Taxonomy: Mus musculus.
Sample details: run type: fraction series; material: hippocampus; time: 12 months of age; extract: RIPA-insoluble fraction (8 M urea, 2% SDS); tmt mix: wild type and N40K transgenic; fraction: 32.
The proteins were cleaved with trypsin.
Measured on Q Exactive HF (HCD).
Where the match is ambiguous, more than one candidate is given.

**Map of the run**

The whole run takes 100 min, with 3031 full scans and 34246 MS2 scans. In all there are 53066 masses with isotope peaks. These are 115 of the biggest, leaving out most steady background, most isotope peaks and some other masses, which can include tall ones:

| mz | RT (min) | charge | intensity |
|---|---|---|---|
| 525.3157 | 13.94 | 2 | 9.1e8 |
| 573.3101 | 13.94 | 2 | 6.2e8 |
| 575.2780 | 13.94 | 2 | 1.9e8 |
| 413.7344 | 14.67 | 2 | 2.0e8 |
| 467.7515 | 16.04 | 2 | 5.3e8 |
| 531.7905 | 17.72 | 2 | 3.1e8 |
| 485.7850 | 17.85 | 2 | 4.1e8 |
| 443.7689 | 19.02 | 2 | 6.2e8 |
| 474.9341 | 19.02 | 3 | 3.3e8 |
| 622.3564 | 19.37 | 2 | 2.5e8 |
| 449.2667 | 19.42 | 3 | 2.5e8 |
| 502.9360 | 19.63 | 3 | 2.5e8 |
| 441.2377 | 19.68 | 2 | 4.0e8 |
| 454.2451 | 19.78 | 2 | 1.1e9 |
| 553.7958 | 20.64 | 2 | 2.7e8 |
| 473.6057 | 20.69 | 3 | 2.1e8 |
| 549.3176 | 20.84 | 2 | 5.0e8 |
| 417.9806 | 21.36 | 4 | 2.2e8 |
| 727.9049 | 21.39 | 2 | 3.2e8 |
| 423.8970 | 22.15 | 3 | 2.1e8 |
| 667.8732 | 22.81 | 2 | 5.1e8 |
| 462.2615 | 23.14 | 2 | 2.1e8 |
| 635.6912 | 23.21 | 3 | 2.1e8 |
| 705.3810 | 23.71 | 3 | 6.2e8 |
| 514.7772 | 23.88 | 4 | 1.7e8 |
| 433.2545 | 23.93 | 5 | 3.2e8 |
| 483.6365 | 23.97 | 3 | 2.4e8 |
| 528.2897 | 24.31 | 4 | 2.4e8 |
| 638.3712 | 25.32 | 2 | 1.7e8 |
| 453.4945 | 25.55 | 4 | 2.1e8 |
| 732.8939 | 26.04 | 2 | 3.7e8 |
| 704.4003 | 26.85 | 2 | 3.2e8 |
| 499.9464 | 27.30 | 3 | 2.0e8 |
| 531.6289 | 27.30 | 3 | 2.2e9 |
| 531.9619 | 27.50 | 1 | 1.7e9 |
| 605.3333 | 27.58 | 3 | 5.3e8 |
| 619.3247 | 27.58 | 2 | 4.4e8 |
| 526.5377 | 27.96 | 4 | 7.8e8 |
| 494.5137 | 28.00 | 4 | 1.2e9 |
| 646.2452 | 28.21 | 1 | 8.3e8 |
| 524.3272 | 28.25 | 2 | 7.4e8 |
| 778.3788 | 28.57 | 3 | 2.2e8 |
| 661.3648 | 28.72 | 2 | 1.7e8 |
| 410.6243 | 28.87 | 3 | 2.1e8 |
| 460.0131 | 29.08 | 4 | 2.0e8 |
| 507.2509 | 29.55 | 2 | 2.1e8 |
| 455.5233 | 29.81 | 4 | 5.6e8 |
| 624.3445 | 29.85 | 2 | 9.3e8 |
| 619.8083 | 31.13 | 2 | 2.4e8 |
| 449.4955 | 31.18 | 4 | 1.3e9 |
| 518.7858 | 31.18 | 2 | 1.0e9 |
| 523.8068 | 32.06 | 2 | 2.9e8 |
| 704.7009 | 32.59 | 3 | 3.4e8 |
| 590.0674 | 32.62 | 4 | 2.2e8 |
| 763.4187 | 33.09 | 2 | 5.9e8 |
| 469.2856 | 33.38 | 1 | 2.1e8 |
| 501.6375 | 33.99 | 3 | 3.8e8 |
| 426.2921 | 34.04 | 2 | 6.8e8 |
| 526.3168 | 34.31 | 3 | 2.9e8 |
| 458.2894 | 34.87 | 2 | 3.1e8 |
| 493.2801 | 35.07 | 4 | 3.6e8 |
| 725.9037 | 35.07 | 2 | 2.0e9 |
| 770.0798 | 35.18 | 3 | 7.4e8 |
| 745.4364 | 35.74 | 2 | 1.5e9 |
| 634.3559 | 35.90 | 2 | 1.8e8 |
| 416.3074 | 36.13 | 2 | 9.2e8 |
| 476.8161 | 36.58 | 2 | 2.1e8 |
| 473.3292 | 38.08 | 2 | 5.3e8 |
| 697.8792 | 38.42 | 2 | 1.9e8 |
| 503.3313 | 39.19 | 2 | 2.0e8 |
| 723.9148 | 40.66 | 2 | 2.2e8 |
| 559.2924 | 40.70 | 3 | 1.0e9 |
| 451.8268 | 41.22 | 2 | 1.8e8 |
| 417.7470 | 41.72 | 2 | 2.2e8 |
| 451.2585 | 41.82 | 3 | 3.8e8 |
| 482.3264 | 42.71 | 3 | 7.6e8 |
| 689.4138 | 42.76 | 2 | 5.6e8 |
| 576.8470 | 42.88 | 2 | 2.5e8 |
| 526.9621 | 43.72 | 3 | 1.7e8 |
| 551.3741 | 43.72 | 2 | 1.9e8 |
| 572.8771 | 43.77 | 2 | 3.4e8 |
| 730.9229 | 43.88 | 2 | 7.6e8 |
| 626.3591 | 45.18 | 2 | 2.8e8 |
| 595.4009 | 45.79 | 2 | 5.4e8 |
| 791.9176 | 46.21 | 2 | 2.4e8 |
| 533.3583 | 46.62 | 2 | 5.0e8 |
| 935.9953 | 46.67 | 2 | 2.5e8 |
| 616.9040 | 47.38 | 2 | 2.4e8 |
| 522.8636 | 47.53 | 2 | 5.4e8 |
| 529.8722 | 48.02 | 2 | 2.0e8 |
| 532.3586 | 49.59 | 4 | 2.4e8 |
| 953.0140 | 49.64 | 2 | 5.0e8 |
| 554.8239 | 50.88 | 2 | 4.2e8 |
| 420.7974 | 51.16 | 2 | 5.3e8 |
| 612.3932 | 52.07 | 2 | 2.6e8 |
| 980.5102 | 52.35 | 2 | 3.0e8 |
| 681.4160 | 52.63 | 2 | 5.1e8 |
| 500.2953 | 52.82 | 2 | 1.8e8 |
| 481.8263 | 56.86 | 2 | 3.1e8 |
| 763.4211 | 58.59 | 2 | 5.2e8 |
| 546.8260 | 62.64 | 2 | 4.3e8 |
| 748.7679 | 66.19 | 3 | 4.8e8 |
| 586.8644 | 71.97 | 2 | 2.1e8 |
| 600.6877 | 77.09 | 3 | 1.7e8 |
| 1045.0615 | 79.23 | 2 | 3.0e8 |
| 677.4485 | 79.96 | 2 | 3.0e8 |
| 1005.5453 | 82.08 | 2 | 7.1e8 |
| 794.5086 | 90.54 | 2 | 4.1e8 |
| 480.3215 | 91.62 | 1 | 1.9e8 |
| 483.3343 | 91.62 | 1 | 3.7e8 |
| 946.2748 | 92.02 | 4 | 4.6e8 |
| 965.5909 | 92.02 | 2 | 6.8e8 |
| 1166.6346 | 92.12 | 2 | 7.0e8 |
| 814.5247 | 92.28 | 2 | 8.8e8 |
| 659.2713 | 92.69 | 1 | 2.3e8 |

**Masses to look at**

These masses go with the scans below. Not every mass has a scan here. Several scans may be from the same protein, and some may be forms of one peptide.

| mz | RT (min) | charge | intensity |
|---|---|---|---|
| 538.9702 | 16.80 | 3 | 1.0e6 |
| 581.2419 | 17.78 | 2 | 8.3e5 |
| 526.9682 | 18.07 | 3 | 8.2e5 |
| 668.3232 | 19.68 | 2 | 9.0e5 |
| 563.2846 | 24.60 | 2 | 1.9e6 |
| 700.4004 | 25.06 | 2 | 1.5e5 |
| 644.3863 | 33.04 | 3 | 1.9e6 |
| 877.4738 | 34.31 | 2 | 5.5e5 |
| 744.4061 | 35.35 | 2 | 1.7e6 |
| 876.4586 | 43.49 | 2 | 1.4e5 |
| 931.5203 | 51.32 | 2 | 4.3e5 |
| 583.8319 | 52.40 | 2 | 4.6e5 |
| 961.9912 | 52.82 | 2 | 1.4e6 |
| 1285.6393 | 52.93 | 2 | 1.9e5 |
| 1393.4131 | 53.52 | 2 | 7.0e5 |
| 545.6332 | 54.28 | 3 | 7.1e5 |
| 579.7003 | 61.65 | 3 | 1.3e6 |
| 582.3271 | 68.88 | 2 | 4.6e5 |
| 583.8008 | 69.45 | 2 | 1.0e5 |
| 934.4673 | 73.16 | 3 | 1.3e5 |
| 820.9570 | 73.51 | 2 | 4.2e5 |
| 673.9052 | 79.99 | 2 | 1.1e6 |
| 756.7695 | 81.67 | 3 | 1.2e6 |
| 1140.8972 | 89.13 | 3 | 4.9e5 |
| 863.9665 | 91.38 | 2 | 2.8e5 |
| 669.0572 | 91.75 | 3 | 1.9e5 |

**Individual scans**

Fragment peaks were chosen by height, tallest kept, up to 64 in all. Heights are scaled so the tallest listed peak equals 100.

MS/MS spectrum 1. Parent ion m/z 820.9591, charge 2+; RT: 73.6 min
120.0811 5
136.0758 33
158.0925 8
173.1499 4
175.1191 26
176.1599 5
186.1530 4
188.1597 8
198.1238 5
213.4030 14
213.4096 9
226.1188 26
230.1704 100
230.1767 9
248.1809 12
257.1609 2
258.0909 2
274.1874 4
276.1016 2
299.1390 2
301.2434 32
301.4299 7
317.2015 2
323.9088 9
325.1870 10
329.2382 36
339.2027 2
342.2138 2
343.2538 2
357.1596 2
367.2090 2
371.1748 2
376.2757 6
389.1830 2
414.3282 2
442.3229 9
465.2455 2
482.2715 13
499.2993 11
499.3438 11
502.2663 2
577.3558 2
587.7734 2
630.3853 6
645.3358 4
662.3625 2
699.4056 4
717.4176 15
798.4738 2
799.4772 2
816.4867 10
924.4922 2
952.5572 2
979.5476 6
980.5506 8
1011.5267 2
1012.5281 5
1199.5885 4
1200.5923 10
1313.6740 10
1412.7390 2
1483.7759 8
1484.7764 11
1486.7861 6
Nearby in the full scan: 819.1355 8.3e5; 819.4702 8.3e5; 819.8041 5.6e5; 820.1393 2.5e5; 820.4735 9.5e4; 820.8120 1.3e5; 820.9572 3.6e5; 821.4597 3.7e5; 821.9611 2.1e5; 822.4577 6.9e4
Ion assignments: 175.12 y1 +R, 274.19 y2 +V, 499.30 y4 +PQ, 662.36 y5 +Y, 924.49 y7 +VY, 1011.53 y8 +S, 1199.59 y10 +GM, 329.24 b1 +(tmt)-V, 442.32 b2 +I, 499.34 b3 +G, 630.39 b4 +M, 717.42 b5 +S, 816.49 b6 +V, 979.55 b7 +Y, 158.09 y1-NH3, 257.16 y2-NH3, 482.27 y4-NH3, 645.34 y5-NH3, 699.41 b5-H2O, 798.47 b6-H2O, 301.24 a1, 414.33 a2, 198.12 internal-PQ-CO, 226.12 internal-PQ, 258.09 internal-GMS-H2O, 276.10 internal-GMS, 325.19 internal-PQV, 389.18 internal-YPQ, 136.08 imm Y, 230.17 whole tag
Sequence: (tmt)-VIGMSVYYPQVR, probability 99%

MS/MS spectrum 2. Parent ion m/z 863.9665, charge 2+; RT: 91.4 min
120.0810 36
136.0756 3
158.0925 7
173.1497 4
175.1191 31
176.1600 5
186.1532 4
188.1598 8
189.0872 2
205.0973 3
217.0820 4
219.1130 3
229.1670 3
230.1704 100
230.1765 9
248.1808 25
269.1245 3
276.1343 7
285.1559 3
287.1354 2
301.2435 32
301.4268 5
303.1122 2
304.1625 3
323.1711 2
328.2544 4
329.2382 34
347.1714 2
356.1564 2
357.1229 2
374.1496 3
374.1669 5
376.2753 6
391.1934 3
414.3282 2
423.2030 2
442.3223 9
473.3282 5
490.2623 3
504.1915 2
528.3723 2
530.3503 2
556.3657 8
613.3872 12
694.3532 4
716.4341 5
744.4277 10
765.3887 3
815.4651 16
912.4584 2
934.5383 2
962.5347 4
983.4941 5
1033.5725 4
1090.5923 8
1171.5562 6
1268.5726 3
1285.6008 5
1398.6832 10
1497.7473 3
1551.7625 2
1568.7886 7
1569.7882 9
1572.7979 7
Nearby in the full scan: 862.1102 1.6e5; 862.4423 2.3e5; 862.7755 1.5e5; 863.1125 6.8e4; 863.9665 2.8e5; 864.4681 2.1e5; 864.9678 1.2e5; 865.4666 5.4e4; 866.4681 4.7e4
Ion assignments: 175.12 y1 +R, 304.16 y2 +E, 391.19 y3 +S, 490.26 y4 +V, 694.35 y6 +GF, 765.39 y7 +A, 912.46 y8 +F, 983.49 y9 +A, 1171.56 y11 +GM, 1285.60 y12 +N, 1398.68 y13 +L, 329.24 b1 +(tmt)-V, 442.32 b2 +L, 556.37 b3 +N, 613.39 b4 +G, 744.43 b5 +M, 815.47 b6 +A, 962.53 b7 +F, 1033.57 b8 +A, 1090.59 b9 +G, 158.09 y1-NH3, 287.14 y2-NH3, 374.17 y3-NH3, 1268.57 y12-NH3, 301.24 a1, 414.33 a2, 528.37 a3, 716.43 a5, 934.54 a7, 189.09 internal-SE-CO, 205.10 internal-GF, 217.08 internal-SE, 219.11 internal-AF, 276.13 internal-FAG, 285.16 internal-LNG, 303.11 internal-NGM, 347.17 internal-AFAG, 374.15 internal-NGMA, 423.20 internal-FAGF, 120.08 imm F, 230.17 whole tag
Sequence: (tmt)-VLNGMAFAGFVSER, probability 99%

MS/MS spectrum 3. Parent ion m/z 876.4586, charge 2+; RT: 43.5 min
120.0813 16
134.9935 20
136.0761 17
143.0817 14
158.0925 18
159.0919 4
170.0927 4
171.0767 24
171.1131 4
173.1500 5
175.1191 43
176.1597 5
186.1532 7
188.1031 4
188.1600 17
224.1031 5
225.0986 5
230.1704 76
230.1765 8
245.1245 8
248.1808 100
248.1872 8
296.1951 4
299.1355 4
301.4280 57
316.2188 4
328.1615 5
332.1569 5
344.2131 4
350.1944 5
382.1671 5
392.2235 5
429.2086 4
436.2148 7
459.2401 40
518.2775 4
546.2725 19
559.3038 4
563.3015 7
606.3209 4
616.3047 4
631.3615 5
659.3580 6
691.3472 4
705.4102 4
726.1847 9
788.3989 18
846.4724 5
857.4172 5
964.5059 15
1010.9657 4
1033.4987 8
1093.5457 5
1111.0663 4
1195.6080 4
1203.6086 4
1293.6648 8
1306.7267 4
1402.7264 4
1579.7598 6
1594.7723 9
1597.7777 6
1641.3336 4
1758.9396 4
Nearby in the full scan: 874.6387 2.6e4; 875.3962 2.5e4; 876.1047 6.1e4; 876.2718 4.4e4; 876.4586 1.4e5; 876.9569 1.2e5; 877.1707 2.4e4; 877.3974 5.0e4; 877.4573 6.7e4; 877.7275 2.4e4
Ion assignments: 175.12 y1 +R, 436.21 y4 +SSS, 606.32 y6 +GL, 964.51 y10, 1093.55 y11 +E, 1293.66 y13 +SL, 344.21 b1 +(tmt)-N, 459.24 b2 +D, 546.27 b3 +S, 659.36 b4 +L, 788.40 b5 +E, 1033.50 b8 +STG, 1203.61 b10 +LG, 158.09 y1-NH3, 245.12 y2-NH3, 332.16 y3-NH3, 857.42 b6-H2O, 316.22 a1, 518.28 a3, 631.36 a4, 230.17 whole tag
Sequence: (tmt)-NDSLESTGLGLSSSR, probability 90%

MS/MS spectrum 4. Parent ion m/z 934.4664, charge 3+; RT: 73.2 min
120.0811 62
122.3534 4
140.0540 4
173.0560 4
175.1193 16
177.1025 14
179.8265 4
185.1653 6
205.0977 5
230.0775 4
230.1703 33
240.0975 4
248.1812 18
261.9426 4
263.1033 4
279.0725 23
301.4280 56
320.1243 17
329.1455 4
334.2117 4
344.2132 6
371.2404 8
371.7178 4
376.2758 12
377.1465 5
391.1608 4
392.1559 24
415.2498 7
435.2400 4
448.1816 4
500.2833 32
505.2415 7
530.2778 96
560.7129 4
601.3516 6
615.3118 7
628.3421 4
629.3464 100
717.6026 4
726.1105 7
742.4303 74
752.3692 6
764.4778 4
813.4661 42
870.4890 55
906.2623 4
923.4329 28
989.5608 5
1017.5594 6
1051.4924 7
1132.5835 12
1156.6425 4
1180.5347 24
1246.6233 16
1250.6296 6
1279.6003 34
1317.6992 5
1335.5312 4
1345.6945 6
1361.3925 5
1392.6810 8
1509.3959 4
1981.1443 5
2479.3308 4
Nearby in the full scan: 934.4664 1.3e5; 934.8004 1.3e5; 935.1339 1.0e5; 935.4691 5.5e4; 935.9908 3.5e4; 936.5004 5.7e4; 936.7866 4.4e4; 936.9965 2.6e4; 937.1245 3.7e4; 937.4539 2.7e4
Ion assignments: 175.12 y1 +R, 435.24 y3 +LM(ox), 344.21 b1 +(tmt)-N, 415.25 b2 +A, 530.28 b3 +D, 629.35 b4 +V, 742.43 b5 +I, 813.47 b6 +A, 870.49 b7 +G, 1017.56 b8 +F, 1132.58 b9 +D, 1246.62 b11 +GG, 1345.69 b12 +V, 371.24 y3-CH4SO, 500.28 y4-CH4SO, 615.31 y5-CH4SO, 752.37 y6-CH4SO, 923.43 y8-CH4SO, 1051.49 y9-CH4SO, 1180.53 y10-CH4SO, 1279.60 y11-CH4SO, 1392.68 y12-CH4SO, 601.35 a4, 989.56 a8, 1317.70 a12, 173.06 internal-DG, 177.10 internal-GF-CO, 205.10 internal-GF, 230.08 internal-DGG, 263.10 internal-FD, 320.12 internal-GFD, 329.15 internal-DGGV, 377.15 internal-GFDG, 391.16 internal-AGFD, 120.08 imm F, 230.17 whole tag
Sequence: (tmt)-NADVIAGFDGGVIVEQGNHDELM(ox)R, probability 99%

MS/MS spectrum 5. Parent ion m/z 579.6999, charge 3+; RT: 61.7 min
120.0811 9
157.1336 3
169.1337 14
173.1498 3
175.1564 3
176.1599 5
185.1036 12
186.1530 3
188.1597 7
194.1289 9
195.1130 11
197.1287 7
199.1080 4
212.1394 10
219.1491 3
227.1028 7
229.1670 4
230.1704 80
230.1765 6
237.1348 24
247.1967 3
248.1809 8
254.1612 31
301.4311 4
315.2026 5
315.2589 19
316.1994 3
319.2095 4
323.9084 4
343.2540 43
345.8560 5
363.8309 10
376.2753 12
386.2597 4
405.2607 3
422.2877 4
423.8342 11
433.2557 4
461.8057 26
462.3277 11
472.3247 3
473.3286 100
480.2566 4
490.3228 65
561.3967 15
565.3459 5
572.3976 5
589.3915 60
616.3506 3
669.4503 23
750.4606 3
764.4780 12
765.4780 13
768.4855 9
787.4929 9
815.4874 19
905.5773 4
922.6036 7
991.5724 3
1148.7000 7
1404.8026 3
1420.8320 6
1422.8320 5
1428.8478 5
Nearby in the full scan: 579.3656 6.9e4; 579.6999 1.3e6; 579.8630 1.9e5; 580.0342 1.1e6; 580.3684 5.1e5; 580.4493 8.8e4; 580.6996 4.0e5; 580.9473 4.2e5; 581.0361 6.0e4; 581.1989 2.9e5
Ion assignments: 376.28 y1 +K(tmt), 473.33 y2 +P, 572.40 y3 +V, 669.45 y4 +P, 922.60 y6 +PR, 461.81 y6^2, 1148.70 y8 +PE, 343.25 b1 +(tmt)-L, 490.32 b2 +F, 589.39 b3 +V, 815.49 b5 +PE, 905.58 y6-NH3, 315.26 a1, 462.33 a2, 561.40 a3, 787.49 a5, 169.13 internal-VP-CO, 197.13 internal-VP, 199.11 internal-PE-CO, 227.10 internal-PE, 254.16 internal-PR, 480.26 internal-PEPR, 120.08 imm F, 230.17 whole tag
Sequence: (tmt)-LFVPEPRPVPK(tmt), probability 99%

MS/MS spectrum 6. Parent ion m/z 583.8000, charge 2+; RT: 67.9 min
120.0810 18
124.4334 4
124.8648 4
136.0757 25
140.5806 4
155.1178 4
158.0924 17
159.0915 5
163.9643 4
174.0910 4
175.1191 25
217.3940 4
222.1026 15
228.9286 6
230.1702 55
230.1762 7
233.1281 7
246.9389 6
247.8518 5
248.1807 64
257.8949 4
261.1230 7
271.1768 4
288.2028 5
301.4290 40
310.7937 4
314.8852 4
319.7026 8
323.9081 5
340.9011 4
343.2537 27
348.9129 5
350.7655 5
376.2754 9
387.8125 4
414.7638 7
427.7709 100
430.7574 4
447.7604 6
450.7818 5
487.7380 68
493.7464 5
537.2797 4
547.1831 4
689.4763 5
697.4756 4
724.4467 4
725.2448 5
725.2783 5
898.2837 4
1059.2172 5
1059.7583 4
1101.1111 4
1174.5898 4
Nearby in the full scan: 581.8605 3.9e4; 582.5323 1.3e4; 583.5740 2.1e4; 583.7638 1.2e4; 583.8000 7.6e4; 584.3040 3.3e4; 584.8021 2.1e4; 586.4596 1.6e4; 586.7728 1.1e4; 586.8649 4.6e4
Ion assignments: no ion series assigned
Sequence: no peptide assigned

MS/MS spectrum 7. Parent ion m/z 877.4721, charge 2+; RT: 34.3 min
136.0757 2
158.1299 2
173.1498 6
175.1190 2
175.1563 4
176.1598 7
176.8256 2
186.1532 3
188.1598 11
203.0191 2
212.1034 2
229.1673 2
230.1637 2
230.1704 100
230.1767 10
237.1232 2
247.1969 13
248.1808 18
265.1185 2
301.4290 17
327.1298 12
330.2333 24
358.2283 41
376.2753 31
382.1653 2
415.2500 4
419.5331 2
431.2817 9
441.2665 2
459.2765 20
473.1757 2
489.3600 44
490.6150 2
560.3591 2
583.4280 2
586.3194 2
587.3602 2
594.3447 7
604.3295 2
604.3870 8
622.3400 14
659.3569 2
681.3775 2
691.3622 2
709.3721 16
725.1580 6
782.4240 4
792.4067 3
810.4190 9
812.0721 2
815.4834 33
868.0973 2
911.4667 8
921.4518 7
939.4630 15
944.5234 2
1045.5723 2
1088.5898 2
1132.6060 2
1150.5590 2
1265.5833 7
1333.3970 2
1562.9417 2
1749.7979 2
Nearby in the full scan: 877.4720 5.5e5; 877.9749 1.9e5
Ion assignments: 376.28 y1 +K(tmt), 489.36 y2 +L, 604.39 y3 +N(deam), 815.48 y5 +PN, 944.52 y6 +E, 1045.57 y7 +T, 1132.61 y8 +S, 358.23 b1 +(tmt)-Q, 459.28 b2 +T, 622.34 b3 +Y, 709.37 b4 +S, 810.42 b5 +T, 939.46 b6 +E, 1150.56 b8 +PN, 1265.58 b9 +N(deam), 587.36 y3-NH3, 441.27 b2-H2O, 604.33 b3-H2O, 691.36 b4-H2O, 792.41 b5-H2O, 921.45 b6-H2O, 330.23 a1, 431.28 a2, 594.34 a3, 681.38 a4, 782.42 a5, 911.47 a6, 212.10 internal-PN, 237.12 internal-TY-CO, 265.12 internal-TY, 327.13 internal-PNN(deam), 136.08 imm Y, 230.17 whole tag
Sequence: (tmt)-QTYSTEPNN(deam)LK(tmt), probability 99%

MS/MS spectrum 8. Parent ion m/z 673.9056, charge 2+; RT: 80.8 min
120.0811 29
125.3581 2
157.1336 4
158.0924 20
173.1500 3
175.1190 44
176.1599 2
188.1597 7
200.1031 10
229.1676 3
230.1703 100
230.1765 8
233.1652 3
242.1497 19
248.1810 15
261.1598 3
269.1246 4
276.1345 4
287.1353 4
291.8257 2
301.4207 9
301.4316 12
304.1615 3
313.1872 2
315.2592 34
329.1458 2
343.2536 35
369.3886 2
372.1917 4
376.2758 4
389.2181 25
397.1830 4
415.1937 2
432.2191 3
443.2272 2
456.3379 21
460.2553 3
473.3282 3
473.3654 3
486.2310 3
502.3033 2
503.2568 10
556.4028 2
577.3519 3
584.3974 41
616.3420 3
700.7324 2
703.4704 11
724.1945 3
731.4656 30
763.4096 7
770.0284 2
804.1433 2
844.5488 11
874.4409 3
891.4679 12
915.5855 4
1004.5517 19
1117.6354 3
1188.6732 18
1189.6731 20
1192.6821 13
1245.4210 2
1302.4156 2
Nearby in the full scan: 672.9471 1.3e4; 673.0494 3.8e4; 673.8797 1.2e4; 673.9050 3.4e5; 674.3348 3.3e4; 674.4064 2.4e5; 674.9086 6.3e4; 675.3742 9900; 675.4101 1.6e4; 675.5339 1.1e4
Ion assignments: 175.12 y1 +R, 304.16 y2 +E, 432.22 y3 +Q, 503.26 y4 +A, 616.34 y5 +I, 763.41 y6 +F, 891.47 y7 +Q, 1004.55 y8 +I, 343.25 b1 +(tmt)-I, 456.34 b2 +I, 584.40 b3 +Q, 731.47 b4 +F, 844.55 b5 +I, 915.59 b6 +A, 158.09 y1-NH3, 287.14 y2-NH3, 415.19 y3-NH3, 486.23 y4-NH3, 874.44 y7-NH3, 315.26 a1, 556.40 a3, 703.47 a4, 200.10 internal-AQ, 233.17 internal-FI-CO, 242.15 internal-IQ, 261.16 internal-FI, 276.13 internal-QF, 313.19 internal-IAQ, 329.15 internal-AQE, 389.22 internal-IQF, 460.26 internal-QFIA, 502.30 internal-IQFI, 120.08 imm F, 230.17 whole tag
Sequence: (tmt)-IIQFIAQER, probability 99%

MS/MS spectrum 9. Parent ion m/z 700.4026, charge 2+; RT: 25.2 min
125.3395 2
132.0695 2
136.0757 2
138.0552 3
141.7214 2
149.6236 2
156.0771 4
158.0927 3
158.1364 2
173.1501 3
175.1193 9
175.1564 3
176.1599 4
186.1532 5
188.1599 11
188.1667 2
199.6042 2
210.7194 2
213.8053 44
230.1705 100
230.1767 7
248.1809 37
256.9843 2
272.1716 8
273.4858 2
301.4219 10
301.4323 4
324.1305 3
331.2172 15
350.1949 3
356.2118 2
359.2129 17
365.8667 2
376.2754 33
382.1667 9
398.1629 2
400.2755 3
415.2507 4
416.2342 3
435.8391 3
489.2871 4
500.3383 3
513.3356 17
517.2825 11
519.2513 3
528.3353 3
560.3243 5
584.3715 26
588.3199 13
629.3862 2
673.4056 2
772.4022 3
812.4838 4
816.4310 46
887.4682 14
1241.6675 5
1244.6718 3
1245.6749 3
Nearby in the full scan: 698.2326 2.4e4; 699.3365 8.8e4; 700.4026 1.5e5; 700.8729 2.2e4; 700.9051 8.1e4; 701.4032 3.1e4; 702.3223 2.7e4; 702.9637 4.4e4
Ion assignments: 376.28 y1 +K(tmt), 513.34 y2 +H, 584.37 y3 +A, 812.48 y5 +LD, 359.21 b1 +(tmt)-E, 416.23 b2 +G, 517.28 b3 +T, 588.32 b4 +A, 816.43 b6 +LD, 887.47 b7 +A, 331.22 a1, 489.29 a3, 560.32 a4, 324.13 internal-DAH, 230.17 whole tag
Sequence: (tmt)-EGTALDAHK(tmt), probability 99%

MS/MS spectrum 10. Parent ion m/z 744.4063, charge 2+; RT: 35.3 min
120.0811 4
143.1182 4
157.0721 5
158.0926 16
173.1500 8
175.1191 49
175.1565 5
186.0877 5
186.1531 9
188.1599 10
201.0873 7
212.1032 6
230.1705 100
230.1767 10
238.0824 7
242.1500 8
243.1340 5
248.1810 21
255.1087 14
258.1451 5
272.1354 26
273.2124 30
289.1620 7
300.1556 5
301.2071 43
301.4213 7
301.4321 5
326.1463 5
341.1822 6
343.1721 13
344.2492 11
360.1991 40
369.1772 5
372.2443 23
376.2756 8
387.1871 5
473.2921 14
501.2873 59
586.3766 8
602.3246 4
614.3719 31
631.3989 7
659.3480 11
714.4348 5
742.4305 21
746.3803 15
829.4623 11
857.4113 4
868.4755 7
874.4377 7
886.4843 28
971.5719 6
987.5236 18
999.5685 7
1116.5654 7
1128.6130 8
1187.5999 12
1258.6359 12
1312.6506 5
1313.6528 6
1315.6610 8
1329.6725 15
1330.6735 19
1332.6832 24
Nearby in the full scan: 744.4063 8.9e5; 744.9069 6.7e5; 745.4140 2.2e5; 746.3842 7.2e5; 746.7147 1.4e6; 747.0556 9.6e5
Ion assignments: 175.12 y1 +R, 289.16 y2 +N, 360.20 y3 +A, 602.32 y5 +LE, 659.35 y6 +G, 746.38 y7 +S, 874.44 y8 +Q, 987.52 y9 +L, 1116.57 y10 +E, 1187.60 y11 +A, 301.21 b1 +(tmt)-A, 372.24 b2 +A, 501.29 b3 +E, 614.37 b4 +L, 742.43 b5 +Q, 829.46 b6 +S, 886.48 b7 +G, 999.57 b8 +L, 1128.61 b9 +E, 158.09 y1-NH3, 272.14 y2-NH3, 343.17 y3-NH3, 857.41 y8-NH3, 868.48 b7-H2O, 273.21 a1, 344.25 a2, 473.29 a3, 586.38 a4, 714.43 a5, 971.57 a8, 186.09 internal-AN, 201.09 internal-AE, 242.15 internal-LQ, 243.13 internal-EL, 258.15 internal-SGL, 300.16 internal-GLE, 387.19 internal-SGLE, 230.17 whole tag
Sequence: (tmt)-AAELQSGLEANR, probability 99%

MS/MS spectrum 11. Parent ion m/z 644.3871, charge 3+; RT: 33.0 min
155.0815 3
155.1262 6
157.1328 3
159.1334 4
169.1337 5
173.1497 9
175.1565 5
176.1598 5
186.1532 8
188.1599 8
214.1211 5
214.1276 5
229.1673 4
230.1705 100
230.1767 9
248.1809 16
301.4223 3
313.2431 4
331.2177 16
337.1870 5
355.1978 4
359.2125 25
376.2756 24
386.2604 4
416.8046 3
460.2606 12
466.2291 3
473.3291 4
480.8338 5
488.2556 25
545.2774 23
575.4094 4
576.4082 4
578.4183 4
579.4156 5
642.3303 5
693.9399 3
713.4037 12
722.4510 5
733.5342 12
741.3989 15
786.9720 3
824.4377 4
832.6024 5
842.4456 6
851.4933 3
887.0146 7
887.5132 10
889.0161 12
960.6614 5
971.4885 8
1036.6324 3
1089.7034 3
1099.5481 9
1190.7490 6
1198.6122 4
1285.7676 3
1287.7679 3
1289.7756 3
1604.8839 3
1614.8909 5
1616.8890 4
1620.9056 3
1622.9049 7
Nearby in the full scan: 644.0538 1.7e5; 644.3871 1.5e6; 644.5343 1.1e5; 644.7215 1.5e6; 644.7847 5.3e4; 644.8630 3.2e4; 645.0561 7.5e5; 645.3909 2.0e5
Ion assignments: 376.28 y1 +K(tmt), 733.53 y2 +K(tmt), 832.60 y3 +V, 416.80 y3^2, 960.66 y4 +Q, 480.83 y4^2, 1089.70 y5 +E, 1190.75 y6 +T, 693.94 y8^2 +PV, 722.45 y9^2 +G, 786.97 y10^2 +E, 359.21 b1 +(tmt)-E, 488.26 b2 +E, 545.28 b3 +G, 642.33 b4 +P, 741.40 b5 +V, 842.45 b6 +T, 971.49 b7 +E, 1099.55 b8 +Q, 1198.61 b9 +V, 824.44 b6-H2O, 331.22 a1, 460.26 a2, 713.40 a5, 155.08 internal-GP, 355.20 internal-GPVT, 230.17 whole tag
Sequence: (tmt)-EEGPVTEQVK(tmt)K(tmt), probability 99%

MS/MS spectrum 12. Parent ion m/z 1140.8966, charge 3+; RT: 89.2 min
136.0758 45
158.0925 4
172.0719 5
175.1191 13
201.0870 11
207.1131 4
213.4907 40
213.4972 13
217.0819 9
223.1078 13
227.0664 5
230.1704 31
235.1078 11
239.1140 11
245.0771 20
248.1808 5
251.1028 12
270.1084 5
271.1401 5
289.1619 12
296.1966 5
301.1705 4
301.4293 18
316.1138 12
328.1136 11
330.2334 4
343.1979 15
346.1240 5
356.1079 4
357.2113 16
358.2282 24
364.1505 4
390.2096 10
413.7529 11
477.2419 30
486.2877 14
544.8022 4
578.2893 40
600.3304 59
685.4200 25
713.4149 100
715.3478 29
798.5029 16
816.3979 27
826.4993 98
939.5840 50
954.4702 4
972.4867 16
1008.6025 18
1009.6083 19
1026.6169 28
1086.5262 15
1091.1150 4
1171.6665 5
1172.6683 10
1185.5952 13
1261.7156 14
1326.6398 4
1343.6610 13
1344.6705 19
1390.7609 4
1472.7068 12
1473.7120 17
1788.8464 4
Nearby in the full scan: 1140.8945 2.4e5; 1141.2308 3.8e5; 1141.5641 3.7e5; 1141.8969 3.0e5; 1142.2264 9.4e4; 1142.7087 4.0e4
Ion assignments: 175.12 y1 +R, 289.16 y3 +GG, 390.21 y4 +T, 477.24 y5 +S, 578.29 y6 +T, 715.35 y7 +H, 816.40 y8 +T, 972.49 y10 +GV, 1086.53 y11 +N, 1185.60 y12 +V, 1343.66 y14 +GT, 1472.71 y15 +E, 358.23 b1 +(tmt)-Q, 486.29 b2 +Q, 600.33 b3 +N, 713.41 b4 +L, 826.50 b5 +I, 939.58 b6 +L, 1026.62 b7 +S, 158.09 y1-NH3, 954.47 y10-H2O, 1326.64 y14-NH3, 1008.60 b7-H2O, 1171.67 b8-H2O, 330.23 a1, 685.42 a4, 798.50 a5, 172.07 internal-NG, 201.09 internal-AE, 207.11 internal-YA-CO, 217.08 internal-TD, 223.11 internal-SY-CO, 227.07 internal-ED-H2O, 235.11 internal-YA, 239.11 internal-TH, 245.08 internal-ED, 251.10 internal-SY, 271.14 internal-VNG, 316.11 internal-AED, 328.11 internal-DET-H2O, 346.12 internal-DET, 364.15 internal-YAE, 136.08 imm Y, 230.17 whole tag, 1009.61 b7-H2O isotope, 1344.67 y14 isotope, 1473.71 y15 isotope
Sequence: (tmt)-QQNLILSYAEDETDVEGTVNGVTHTSTGGR, probability 99%

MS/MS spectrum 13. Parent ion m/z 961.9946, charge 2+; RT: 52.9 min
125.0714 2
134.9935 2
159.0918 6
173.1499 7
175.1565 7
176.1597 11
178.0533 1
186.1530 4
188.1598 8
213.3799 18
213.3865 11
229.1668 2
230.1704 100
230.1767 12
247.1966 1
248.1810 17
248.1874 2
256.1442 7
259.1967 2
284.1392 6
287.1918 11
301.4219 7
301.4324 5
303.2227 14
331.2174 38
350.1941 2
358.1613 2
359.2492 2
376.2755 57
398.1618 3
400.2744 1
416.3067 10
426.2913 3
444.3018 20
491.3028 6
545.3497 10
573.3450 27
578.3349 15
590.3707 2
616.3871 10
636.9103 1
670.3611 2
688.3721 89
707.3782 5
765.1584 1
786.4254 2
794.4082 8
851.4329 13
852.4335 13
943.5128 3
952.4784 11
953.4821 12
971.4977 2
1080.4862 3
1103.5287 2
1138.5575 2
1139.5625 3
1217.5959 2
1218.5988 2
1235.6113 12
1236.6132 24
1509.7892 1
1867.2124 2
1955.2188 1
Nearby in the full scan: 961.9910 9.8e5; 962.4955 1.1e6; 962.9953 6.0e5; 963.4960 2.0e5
Ion assignments: 376.28 y1 +K(tmt), 491.30 y2 +D, 578.33 y3 +S, 707.38 y4 +E, 794.41 y5 +S, 851.43 y6 +G, 952.48 y7 +T, 1138.56 y8 +W, 1235.61 y9 +P, 331.22 b1 +(tmt)-T, 444.30 b2 +L, 573.35 b3 +E, 688.37 b4 +D, 971.50 b6 +PW, 359.25 y1-NH3, 1217.60 y9-H2O, 426.29 b2-H2O, 670.36 b4-H2O, 303.22 a1, 416.31 a2, 545.35 a3, 943.51 a6, 953.48 precursor-NH3^2, 256.14 internal-PW-CO, 284.14 internal-PW, 358.16 internal-LED, 159.09 imm W, 230.17 whole tag, 852.43 y6 isotope, 1139.56 y8 isotope, 1218.60 y9-H2O isotope
Sequence: (tmt)-TLEDPWTGSESDK(tmt), probability 99%

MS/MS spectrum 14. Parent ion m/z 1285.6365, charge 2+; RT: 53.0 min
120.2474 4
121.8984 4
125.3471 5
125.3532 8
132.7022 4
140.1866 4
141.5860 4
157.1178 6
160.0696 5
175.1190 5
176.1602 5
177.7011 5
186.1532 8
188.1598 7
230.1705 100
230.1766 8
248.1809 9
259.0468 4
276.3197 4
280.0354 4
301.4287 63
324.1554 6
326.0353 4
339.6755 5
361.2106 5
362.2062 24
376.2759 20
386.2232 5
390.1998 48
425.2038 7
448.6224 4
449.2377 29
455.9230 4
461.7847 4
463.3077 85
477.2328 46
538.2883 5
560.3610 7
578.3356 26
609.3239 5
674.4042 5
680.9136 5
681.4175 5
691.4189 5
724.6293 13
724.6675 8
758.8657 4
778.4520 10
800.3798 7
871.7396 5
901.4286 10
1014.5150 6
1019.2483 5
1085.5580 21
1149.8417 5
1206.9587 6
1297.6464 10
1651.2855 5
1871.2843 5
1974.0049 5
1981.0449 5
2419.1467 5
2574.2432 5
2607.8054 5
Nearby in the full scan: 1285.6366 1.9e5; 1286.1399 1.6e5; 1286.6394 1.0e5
Ion assignments: 376.28 y1 +K(tmt), 463.31 y2 +S, 578.34 y3 +D, 691.42 y4 +I, 778.45 y5 +S, 1297.65 y10, 390.20 b1 +(tmt)-C(cam), 477.23 b2 +S, 800.38 b5 +PPE, 901.43 b6 +T, 1014.52 b7 +L, 1085.56 b8 +A, 362.21 a1, 449.24 a2, 324.16 internal-PPE, 425.20 internal-PPET, 538.29 internal-PPETL, 609.32 internal-PPETLA, 230.17 whole tag
Sequence: (tmt)-C(cam)SPPETLASTPDSGYSIDSK(tmt), probability 99%

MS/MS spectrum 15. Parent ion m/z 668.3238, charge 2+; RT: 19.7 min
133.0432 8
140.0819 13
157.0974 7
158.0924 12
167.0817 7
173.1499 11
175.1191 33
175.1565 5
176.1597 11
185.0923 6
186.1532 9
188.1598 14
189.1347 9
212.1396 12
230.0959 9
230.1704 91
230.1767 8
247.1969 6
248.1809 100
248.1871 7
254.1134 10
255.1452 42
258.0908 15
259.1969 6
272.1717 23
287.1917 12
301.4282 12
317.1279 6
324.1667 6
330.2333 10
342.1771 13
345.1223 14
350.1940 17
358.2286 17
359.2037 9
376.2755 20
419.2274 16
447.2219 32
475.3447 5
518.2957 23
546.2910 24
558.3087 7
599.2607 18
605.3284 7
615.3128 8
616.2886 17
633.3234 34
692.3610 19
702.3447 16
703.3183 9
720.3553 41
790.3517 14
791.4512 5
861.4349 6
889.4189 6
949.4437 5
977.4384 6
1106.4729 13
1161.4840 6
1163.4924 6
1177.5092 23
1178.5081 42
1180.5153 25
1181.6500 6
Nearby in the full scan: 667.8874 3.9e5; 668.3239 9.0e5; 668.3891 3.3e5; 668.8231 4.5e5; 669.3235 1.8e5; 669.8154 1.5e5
Ion assignments: 175.12 y1 +R, 272.17 y2 +P, 359.20 y3 +S, 616.29 y5 +PC(cam), 703.32 y6 +S, 790.35 y7 +S, 889.42 y8 +V, 287.19 b1 +(tmt)-G, 447.22 b2 +C(cam), 546.29 b3 +V, 633.32 b4 +S, 720.36 b5 +S, 977.44 b7 +PC(cam), 158.09 y1-NH3, 255.15 y2-NH3, 342.18 y3-NH3, 599.26 y5-NH3, 615.31 b4-H2O, 702.34 b5-H2O, 259.20 a1, 419.23 a2, 518.30 a3, 605.33 a4, 692.36 a5, 949.44 a7, 345.12 internal-SPC(cam), 133.04 imm C(cam), 230.17 whole tag
Sequence: (tmt)-GC(cam)VSSPC(cam)SPR, probability 99%

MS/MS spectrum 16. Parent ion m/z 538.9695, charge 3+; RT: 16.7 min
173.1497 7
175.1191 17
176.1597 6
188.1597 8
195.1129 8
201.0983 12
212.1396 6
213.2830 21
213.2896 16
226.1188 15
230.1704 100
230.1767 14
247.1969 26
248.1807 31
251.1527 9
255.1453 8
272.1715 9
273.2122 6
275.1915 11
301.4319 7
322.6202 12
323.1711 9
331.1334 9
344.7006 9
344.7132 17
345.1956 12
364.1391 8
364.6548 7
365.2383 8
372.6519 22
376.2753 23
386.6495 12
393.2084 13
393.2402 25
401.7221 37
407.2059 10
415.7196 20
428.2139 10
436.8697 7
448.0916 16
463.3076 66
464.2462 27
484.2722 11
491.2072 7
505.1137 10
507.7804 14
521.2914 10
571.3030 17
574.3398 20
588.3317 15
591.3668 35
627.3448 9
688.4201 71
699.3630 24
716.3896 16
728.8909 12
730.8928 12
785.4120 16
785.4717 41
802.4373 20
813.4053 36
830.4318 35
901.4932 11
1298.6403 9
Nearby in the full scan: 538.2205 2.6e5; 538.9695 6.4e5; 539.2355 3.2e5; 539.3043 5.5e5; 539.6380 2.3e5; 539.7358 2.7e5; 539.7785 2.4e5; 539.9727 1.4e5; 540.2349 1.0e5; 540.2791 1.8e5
Ion assignments: 376.28 y1 +K(tmt), 463.31 y2 +S, 591.37 y3 +Q, 688.42 y4 +P, 344.71 y4^2, 785.47 y5 +P, 393.24 y5^2, 345.20 b1 +(tmt)-D, 251.15 b2^2 +R, 588.33 b3 +S, 716.39 b4 +Q, 830.43 b5 +N, 415.72 b5^2, 464.25 b6^2 +P, 574.34 y3-NH3, 627.34 y9-NH3^2, 484.27 b2-NH3, 571.30 b3-NH3, 699.36 b4-NH3, 813.41 b5-NH3, 407.21 b5-NH3^2, 802.44 a5, 195.11 internal-PP, 226.12 internal-PQ, 323.17 internal-PPQ, 230.17 whole tag
Sequence: (tmt)-DRSQNPPQSK(tmt), probability 99%

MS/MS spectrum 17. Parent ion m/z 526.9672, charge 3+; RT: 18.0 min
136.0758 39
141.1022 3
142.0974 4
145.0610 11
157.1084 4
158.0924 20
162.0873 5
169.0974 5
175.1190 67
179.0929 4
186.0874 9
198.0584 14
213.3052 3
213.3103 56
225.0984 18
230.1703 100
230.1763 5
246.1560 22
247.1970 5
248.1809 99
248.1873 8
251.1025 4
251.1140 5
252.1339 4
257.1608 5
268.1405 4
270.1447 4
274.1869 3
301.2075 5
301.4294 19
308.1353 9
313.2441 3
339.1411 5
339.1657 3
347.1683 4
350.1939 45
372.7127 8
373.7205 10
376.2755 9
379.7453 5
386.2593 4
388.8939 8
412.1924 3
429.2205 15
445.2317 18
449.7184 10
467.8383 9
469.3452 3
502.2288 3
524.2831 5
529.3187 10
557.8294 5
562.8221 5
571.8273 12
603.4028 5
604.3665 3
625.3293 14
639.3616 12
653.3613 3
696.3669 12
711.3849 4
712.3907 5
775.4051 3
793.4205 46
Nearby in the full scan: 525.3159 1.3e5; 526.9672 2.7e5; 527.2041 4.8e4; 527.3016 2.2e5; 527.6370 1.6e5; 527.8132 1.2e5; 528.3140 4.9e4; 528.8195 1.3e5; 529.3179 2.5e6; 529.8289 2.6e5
Ion assignments: 175.12 y1 +R, 274.19 y2 +V, 524.28 y4 +SY, 625.33 y5 +T, 696.37 y6 +A, 793.42 y7 +P, 145.06 b2 +SG, 429.22 b4 +QR, 571.83 b9^2, 653.36 b10^2 +Y, 157.11 y1-H2O, 158.09 y1-NH3, 257.16 y2-NH3, 775.41 y7-H2O, 412.19 b4-NH3, 562.82 b9-H2O^2, 252.13 internal-PAT-H2O, 270.14 internal-PAT, 136.08 imm Y, 230.17 whole tag
Sequence: SGQRK(tmt)PATSYVR, probability 99%

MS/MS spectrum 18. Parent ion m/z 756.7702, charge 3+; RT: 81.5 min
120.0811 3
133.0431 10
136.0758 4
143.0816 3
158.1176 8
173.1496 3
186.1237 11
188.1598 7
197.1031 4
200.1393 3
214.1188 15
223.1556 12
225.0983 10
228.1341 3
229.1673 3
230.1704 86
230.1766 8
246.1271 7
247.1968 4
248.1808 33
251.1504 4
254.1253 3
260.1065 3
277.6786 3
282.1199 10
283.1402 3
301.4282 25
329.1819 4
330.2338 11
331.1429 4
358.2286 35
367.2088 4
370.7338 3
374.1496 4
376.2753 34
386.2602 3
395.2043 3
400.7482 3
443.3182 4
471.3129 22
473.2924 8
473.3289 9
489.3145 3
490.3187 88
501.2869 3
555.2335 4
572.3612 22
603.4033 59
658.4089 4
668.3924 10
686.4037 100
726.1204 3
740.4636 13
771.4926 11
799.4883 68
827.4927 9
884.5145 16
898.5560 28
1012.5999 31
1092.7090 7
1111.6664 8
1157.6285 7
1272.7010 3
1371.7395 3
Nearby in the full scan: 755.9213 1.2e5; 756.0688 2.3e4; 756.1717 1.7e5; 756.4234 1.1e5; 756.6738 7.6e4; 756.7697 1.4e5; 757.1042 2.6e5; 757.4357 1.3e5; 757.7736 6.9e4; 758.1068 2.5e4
Ion assignments: 376.28 y1 +K(tmt), 490.32 y2 +N, 603.40 y3 +I, 740.46 y4 +H, 370.73 y4^2, 827.49 y5 +S, 884.51 y6 +G, 1157.63 y8 +C(cam)L, 358.23 b1 +(tmt)-Q, 471.31 b2 +L, 572.36 b3 +T, 686.40 b4 +N, 799.49 b5 +L, 898.56 b6 +V, 1012.60 b7 +N, 1111.67 b8 +V, 473.29 y2-NH3, 668.39 b4-H2O, 330.23 a1, 443.32 a2, 658.41 a4, 771.49 a5, 186.12 internal-VN-CO, 197.10 internal-SH-CO, 200.14 internal-NL-CO, 214.12 internal-VN, 223.16 internal-HI-CO, 225.10 internal-SH, 228.13 internal-NL, 251.15 internal-HI, 260.11 internal-VC(cam), 282.12 internal-GSH, 329.18 internal-LTN, 331.14 internal-C(cam)LG, 374.15 internal-NVC(cam), 395.20 internal-LGSH, 133.04 imm C(cam), 230.17 whole tag
Sequence: (tmt)-QLTNLVNVC(cam)LGSHINK(tmt), probability 99%

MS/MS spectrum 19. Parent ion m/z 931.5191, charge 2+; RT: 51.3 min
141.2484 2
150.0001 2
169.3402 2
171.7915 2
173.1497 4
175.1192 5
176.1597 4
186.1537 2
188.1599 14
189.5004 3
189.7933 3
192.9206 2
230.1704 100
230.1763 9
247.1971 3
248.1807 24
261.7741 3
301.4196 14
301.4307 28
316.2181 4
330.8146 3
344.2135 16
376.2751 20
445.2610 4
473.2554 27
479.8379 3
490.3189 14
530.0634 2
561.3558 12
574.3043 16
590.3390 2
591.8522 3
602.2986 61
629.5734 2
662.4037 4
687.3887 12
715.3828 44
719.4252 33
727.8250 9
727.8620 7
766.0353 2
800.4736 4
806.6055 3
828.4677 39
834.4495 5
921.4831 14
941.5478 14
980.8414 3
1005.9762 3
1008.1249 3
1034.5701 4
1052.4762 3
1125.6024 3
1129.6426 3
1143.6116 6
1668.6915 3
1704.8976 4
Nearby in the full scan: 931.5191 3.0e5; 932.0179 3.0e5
Ion assignments: 376.28 y1 +K(tmt), 490.32 y2 +N, 561.36 y3 +A, 662.40 y4 +T, 719.43 y5 +G, 834.45 y6 +N(deam), 921.48 y7 +S, 1034.57 y8 +L, 344.21 b1 +(tmt)-N, 473.26 b2 +E, 602.30 b3 +E, 715.38 b4 +L, 828.47 b5 +L, 941.55 b6 +L, 1143.61 b8 +SN(deam), 1129.64 y9-H2O, 1125.60 b8-H2O, 316.22 a1, 445.26 a2, 574.30 a3, 687.39 a4, 800.47 a5, 230.17 whole tag
Sequence: (tmt)-NEELLLSN(deam)GTANK(tmt), probability 99%

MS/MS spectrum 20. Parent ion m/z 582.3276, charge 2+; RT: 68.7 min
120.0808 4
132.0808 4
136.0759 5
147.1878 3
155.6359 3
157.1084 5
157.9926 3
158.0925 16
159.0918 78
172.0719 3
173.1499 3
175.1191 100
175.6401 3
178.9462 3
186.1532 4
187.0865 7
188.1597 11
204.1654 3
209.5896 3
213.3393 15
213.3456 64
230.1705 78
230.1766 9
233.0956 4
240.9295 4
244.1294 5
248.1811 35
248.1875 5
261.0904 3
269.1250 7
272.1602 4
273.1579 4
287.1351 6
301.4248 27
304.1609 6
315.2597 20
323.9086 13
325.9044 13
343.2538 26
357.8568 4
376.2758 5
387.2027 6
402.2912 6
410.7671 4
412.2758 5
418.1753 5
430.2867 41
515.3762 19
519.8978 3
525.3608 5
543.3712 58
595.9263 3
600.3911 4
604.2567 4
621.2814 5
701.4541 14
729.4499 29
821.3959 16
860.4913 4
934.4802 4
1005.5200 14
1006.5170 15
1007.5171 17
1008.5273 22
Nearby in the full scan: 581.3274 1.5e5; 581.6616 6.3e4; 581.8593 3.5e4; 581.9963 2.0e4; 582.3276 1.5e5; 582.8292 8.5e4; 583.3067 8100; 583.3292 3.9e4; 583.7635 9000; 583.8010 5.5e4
Ion assignments: 175.12 y1 +R, 304.16 y2 +E, 621.28 y4 +WM, 821.40 y6 +SL, 343.25 b1 +(tmt)-L, 430.29 b2 +S, 543.37 b3 +L, 729.45 b4 +W, 860.49 b5 +M, 157.11 y1-H2O, 158.09 y1-NH3, 287.14 y2-NH3, 418.18 y3-NH3, 604.26 y4-NH3, 412.28 b2-H2O, 525.36 b3-H2O, 315.26 a1, 402.29 a2, 515.38 a3, 701.45 a4, 233.10 internal-ME-CO, 261.09 internal-ME, 387.20 internal-SLW, 159.09 imm W, 230.17 whole tag
Sequence: (tmt)-LSLWMER, probability 80%

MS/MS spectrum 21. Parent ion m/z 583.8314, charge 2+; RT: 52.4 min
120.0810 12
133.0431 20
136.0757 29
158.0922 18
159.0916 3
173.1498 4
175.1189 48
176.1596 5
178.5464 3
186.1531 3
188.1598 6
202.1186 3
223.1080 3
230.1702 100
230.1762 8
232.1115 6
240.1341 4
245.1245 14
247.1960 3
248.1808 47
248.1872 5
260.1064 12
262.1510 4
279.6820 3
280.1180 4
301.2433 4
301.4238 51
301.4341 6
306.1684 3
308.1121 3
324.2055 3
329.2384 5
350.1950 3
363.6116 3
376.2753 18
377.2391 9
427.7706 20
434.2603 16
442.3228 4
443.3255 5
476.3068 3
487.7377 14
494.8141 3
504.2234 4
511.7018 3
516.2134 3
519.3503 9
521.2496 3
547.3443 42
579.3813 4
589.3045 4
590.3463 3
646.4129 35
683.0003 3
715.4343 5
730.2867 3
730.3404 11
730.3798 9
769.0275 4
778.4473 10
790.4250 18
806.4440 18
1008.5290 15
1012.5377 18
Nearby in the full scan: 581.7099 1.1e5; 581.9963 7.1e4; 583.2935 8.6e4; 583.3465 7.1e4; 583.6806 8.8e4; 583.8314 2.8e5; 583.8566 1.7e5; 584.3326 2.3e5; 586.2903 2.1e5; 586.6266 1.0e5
Ion assignments: 175.12 y1 +R, 262.15 y2 +S, 521.25 y4 +C(cam)V, 790.43 y7 +GLV, 377.24 b1 +(tmt)-F, 434.26 b2 +G, 547.34 b3 +L, 646.41 b4 +V, 806.44 b5 +C(cam), 158.09 y1-NH3, 245.12 y2-NH3, 504.22 y4-NH3, 519.35 a3, 778.45 a5, 120.08 imm F, 133.04 imm C(cam), 230.17 whole tag
Sequence: (tmt)-FGLVC(cam)VSR, probability 99%

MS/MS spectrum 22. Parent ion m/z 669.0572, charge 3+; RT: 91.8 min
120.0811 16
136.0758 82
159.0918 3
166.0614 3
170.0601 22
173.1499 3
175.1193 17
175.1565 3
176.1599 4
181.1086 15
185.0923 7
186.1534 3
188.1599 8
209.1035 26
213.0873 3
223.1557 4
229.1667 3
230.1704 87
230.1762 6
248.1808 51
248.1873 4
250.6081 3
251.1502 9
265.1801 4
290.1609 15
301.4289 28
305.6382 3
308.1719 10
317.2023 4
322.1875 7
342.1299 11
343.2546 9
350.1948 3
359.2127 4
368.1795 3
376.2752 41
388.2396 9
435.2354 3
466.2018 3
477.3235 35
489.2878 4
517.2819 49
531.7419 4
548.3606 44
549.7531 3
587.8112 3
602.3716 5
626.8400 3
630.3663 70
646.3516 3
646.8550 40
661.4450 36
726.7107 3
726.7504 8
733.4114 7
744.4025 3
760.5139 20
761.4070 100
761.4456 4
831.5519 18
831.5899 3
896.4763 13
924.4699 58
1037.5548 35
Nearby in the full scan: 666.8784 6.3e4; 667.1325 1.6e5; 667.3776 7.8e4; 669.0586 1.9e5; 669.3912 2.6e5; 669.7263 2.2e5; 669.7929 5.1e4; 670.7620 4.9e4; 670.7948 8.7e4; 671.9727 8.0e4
Ion assignments: 376.28 y1 +K(tmt), 477.32 y2 +T, 548.36 y3 +A, 661.45 y4 +L, 760.51 y5 +V, 831.55 y6 +A, 317.20 b1 +(tmt)-S, 388.24 b2 +A, 517.28 b3 +E, 630.37 b4 +L, 761.41 b5 +M, 924.47 b6 +Y, 1037.55 b7 +L, 587.81 b8^2 +H, 489.29 a3, 602.37 a4, 733.41 a5, 896.48 a6, 181.11 internal-HA-CO, 209.10 internal-HA, 223.16 internal-LH-CO, 251.15 internal-LH, 308.17 internal-HAV, 322.19 internal-LHA, 136.08 imm Y, 230.17 whole tag
Sequence: (tmt)-SAELMYLHAVLATK(tmt), probability 99%

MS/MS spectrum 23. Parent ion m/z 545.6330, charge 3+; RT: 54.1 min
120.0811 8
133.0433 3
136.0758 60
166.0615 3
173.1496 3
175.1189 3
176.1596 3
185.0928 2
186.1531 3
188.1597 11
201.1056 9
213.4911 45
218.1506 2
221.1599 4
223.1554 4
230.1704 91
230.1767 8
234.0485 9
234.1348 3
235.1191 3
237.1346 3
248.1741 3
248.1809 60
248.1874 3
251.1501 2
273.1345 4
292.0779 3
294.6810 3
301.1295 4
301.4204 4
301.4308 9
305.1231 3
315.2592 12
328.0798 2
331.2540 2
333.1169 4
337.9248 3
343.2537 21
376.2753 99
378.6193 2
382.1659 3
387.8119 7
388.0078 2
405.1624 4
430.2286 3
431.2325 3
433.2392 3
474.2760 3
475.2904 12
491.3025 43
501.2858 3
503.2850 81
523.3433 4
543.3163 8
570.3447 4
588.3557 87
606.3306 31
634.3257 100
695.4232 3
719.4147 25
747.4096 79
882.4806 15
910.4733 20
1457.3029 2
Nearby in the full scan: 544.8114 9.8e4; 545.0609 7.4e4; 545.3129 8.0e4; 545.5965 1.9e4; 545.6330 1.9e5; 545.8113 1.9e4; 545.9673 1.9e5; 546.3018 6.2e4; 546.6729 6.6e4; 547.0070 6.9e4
Ion assignments: 376.28 y1 +K(tmt), 491.30 y2 +D, 588.36 y3 +P, 294.68 y3^2, 501.29 y6^2 +LYH, 343.25 b1 +(tmt)-L, 503.29 b2 +C(cam), 634.33 b3 +M, 747.41 b4 +L, 910.47 b5 +Y, 474.28 y2-NH3, 570.34 y3-H2O, 315.26 a1, 475.29 a2, 606.33 a3, 719.41 a4, 882.48 a5, 235.12 internal-HP, 273.13 internal-YH-CO, 292.08 internal-C(cam)M, 301.13 internal-YH, 405.16 internal-C(cam)ML, 133.04 imm C(cam), 136.08 imm Y, 230.17 whole tag
Sequence: (tmt)-LC(cam)MLYHPDK(tmt), probability 99%

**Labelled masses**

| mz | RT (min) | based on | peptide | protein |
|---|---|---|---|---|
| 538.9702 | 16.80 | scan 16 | (tmt)-DRSQNPPQSK(tmt) | Celf2 (or a close relative) |
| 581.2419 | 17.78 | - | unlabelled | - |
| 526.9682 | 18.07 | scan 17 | SGQRK(tmt)PATSYVR | Rpl28 |
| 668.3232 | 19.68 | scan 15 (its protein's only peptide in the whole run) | (tmt)-GC(cam)VSSPC(cam)SPR | Tsc22d4 (rests on one peptide) |
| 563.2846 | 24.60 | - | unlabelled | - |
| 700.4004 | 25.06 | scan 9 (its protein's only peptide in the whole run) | (tmt)-EGTALDAHK(tmt) | Ngef (rests on one peptide) |
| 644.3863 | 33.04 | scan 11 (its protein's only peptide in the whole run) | (tmt)-EEGPVTEQVK(tmt)K(tmt) | Atxn2l (rests on one peptide) |
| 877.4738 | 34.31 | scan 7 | (tmt)-QTYSTEPNN(deam)LK(tmt) | Rpl28 |
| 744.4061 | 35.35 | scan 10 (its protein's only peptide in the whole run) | (tmt)-AAELQSGLEANR | Cep57 (rests on one peptide) |
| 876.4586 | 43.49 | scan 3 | (tmt)-NDSLESTGLGLSSSR | Vps50 |
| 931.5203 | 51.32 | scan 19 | (tmt)-NEELLLSN(deam)GTANK(tmt) | Celf2 |
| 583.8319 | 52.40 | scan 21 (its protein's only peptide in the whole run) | (tmt)-FGLVC(cam)VSR | Nmnat3 (rests on one peptide) |
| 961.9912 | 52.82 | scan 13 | (tmt)-TLEDPWTGSESDK(tmt) | Dnajc16 |
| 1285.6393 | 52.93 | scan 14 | (tmt)-C(cam)SPPETLASTPDSGYSIDSK(tmt) | Fryl |
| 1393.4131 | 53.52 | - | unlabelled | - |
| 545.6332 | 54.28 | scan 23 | (tmt)-LC(cam)MLYHPDK(tmt) | Dnajc11 |
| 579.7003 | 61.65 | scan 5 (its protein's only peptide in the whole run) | (tmt)-LFVPEPRPVPK(tmt) | Ralgapb (rests on one peptide) |
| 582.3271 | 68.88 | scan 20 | (tmt)-LSLWMER (uncertain) | Dnajc16, if the peptide is right |
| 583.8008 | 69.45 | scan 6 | unlabelled | - |
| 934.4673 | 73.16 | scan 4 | (tmt)-NADVIAGFDGGVIVEQGNHDELM(ox)R | Abcb1a (or a close relative) |
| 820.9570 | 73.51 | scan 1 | (tmt)-VIGMSVYYPQVR | Fryl |
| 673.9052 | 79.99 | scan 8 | (tmt)-IIQFIAQER | Fryl |
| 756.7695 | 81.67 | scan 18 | (tmt)-QLTNLVNVC(cam)LGSHINK(tmt) | Vps50 |
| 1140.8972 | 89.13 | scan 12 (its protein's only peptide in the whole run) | (tmt)-QQNLILSYAEDETDVEGTVNGVTHTSTGGR | Dnaja3 (rests on one peptide) |
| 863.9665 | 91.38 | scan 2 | (tmt)-VLNGMAFAGFVSER | Sbf2 |
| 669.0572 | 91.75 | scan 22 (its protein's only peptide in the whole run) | (tmt)-SAELMYLHAVLATK(tmt) | Ttc21b (rests on one peptide) |

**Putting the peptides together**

- Scans 1, 8 and 14: 3 peptides of FRY like transcription coactivator (Fryl, F8VQ05). These scans cover residues 410-418, 501-512 and 889-908 of its 3007 residues.
- Scans 3 and 18: 2 peptides of Syndetin (Vps50, Q8CI71). These scans cover residues 657-671 and 931-946 of its 964 residues.
- Scans 7 and 17: 2 peptides of Large ribosomal subunit protein eL28 (Rpl28, P41105). These scans cover residues 23-33 and 68-79 of its 137 residues.
- Scans 16 and 19: 2 peptides of CUGBP Elav-like family member 2 (Celf2, Q9Z0H4). These scans cover residues 12-24 and 74-83 of its 508 residues. 1 of the peptides could also come from a close relative.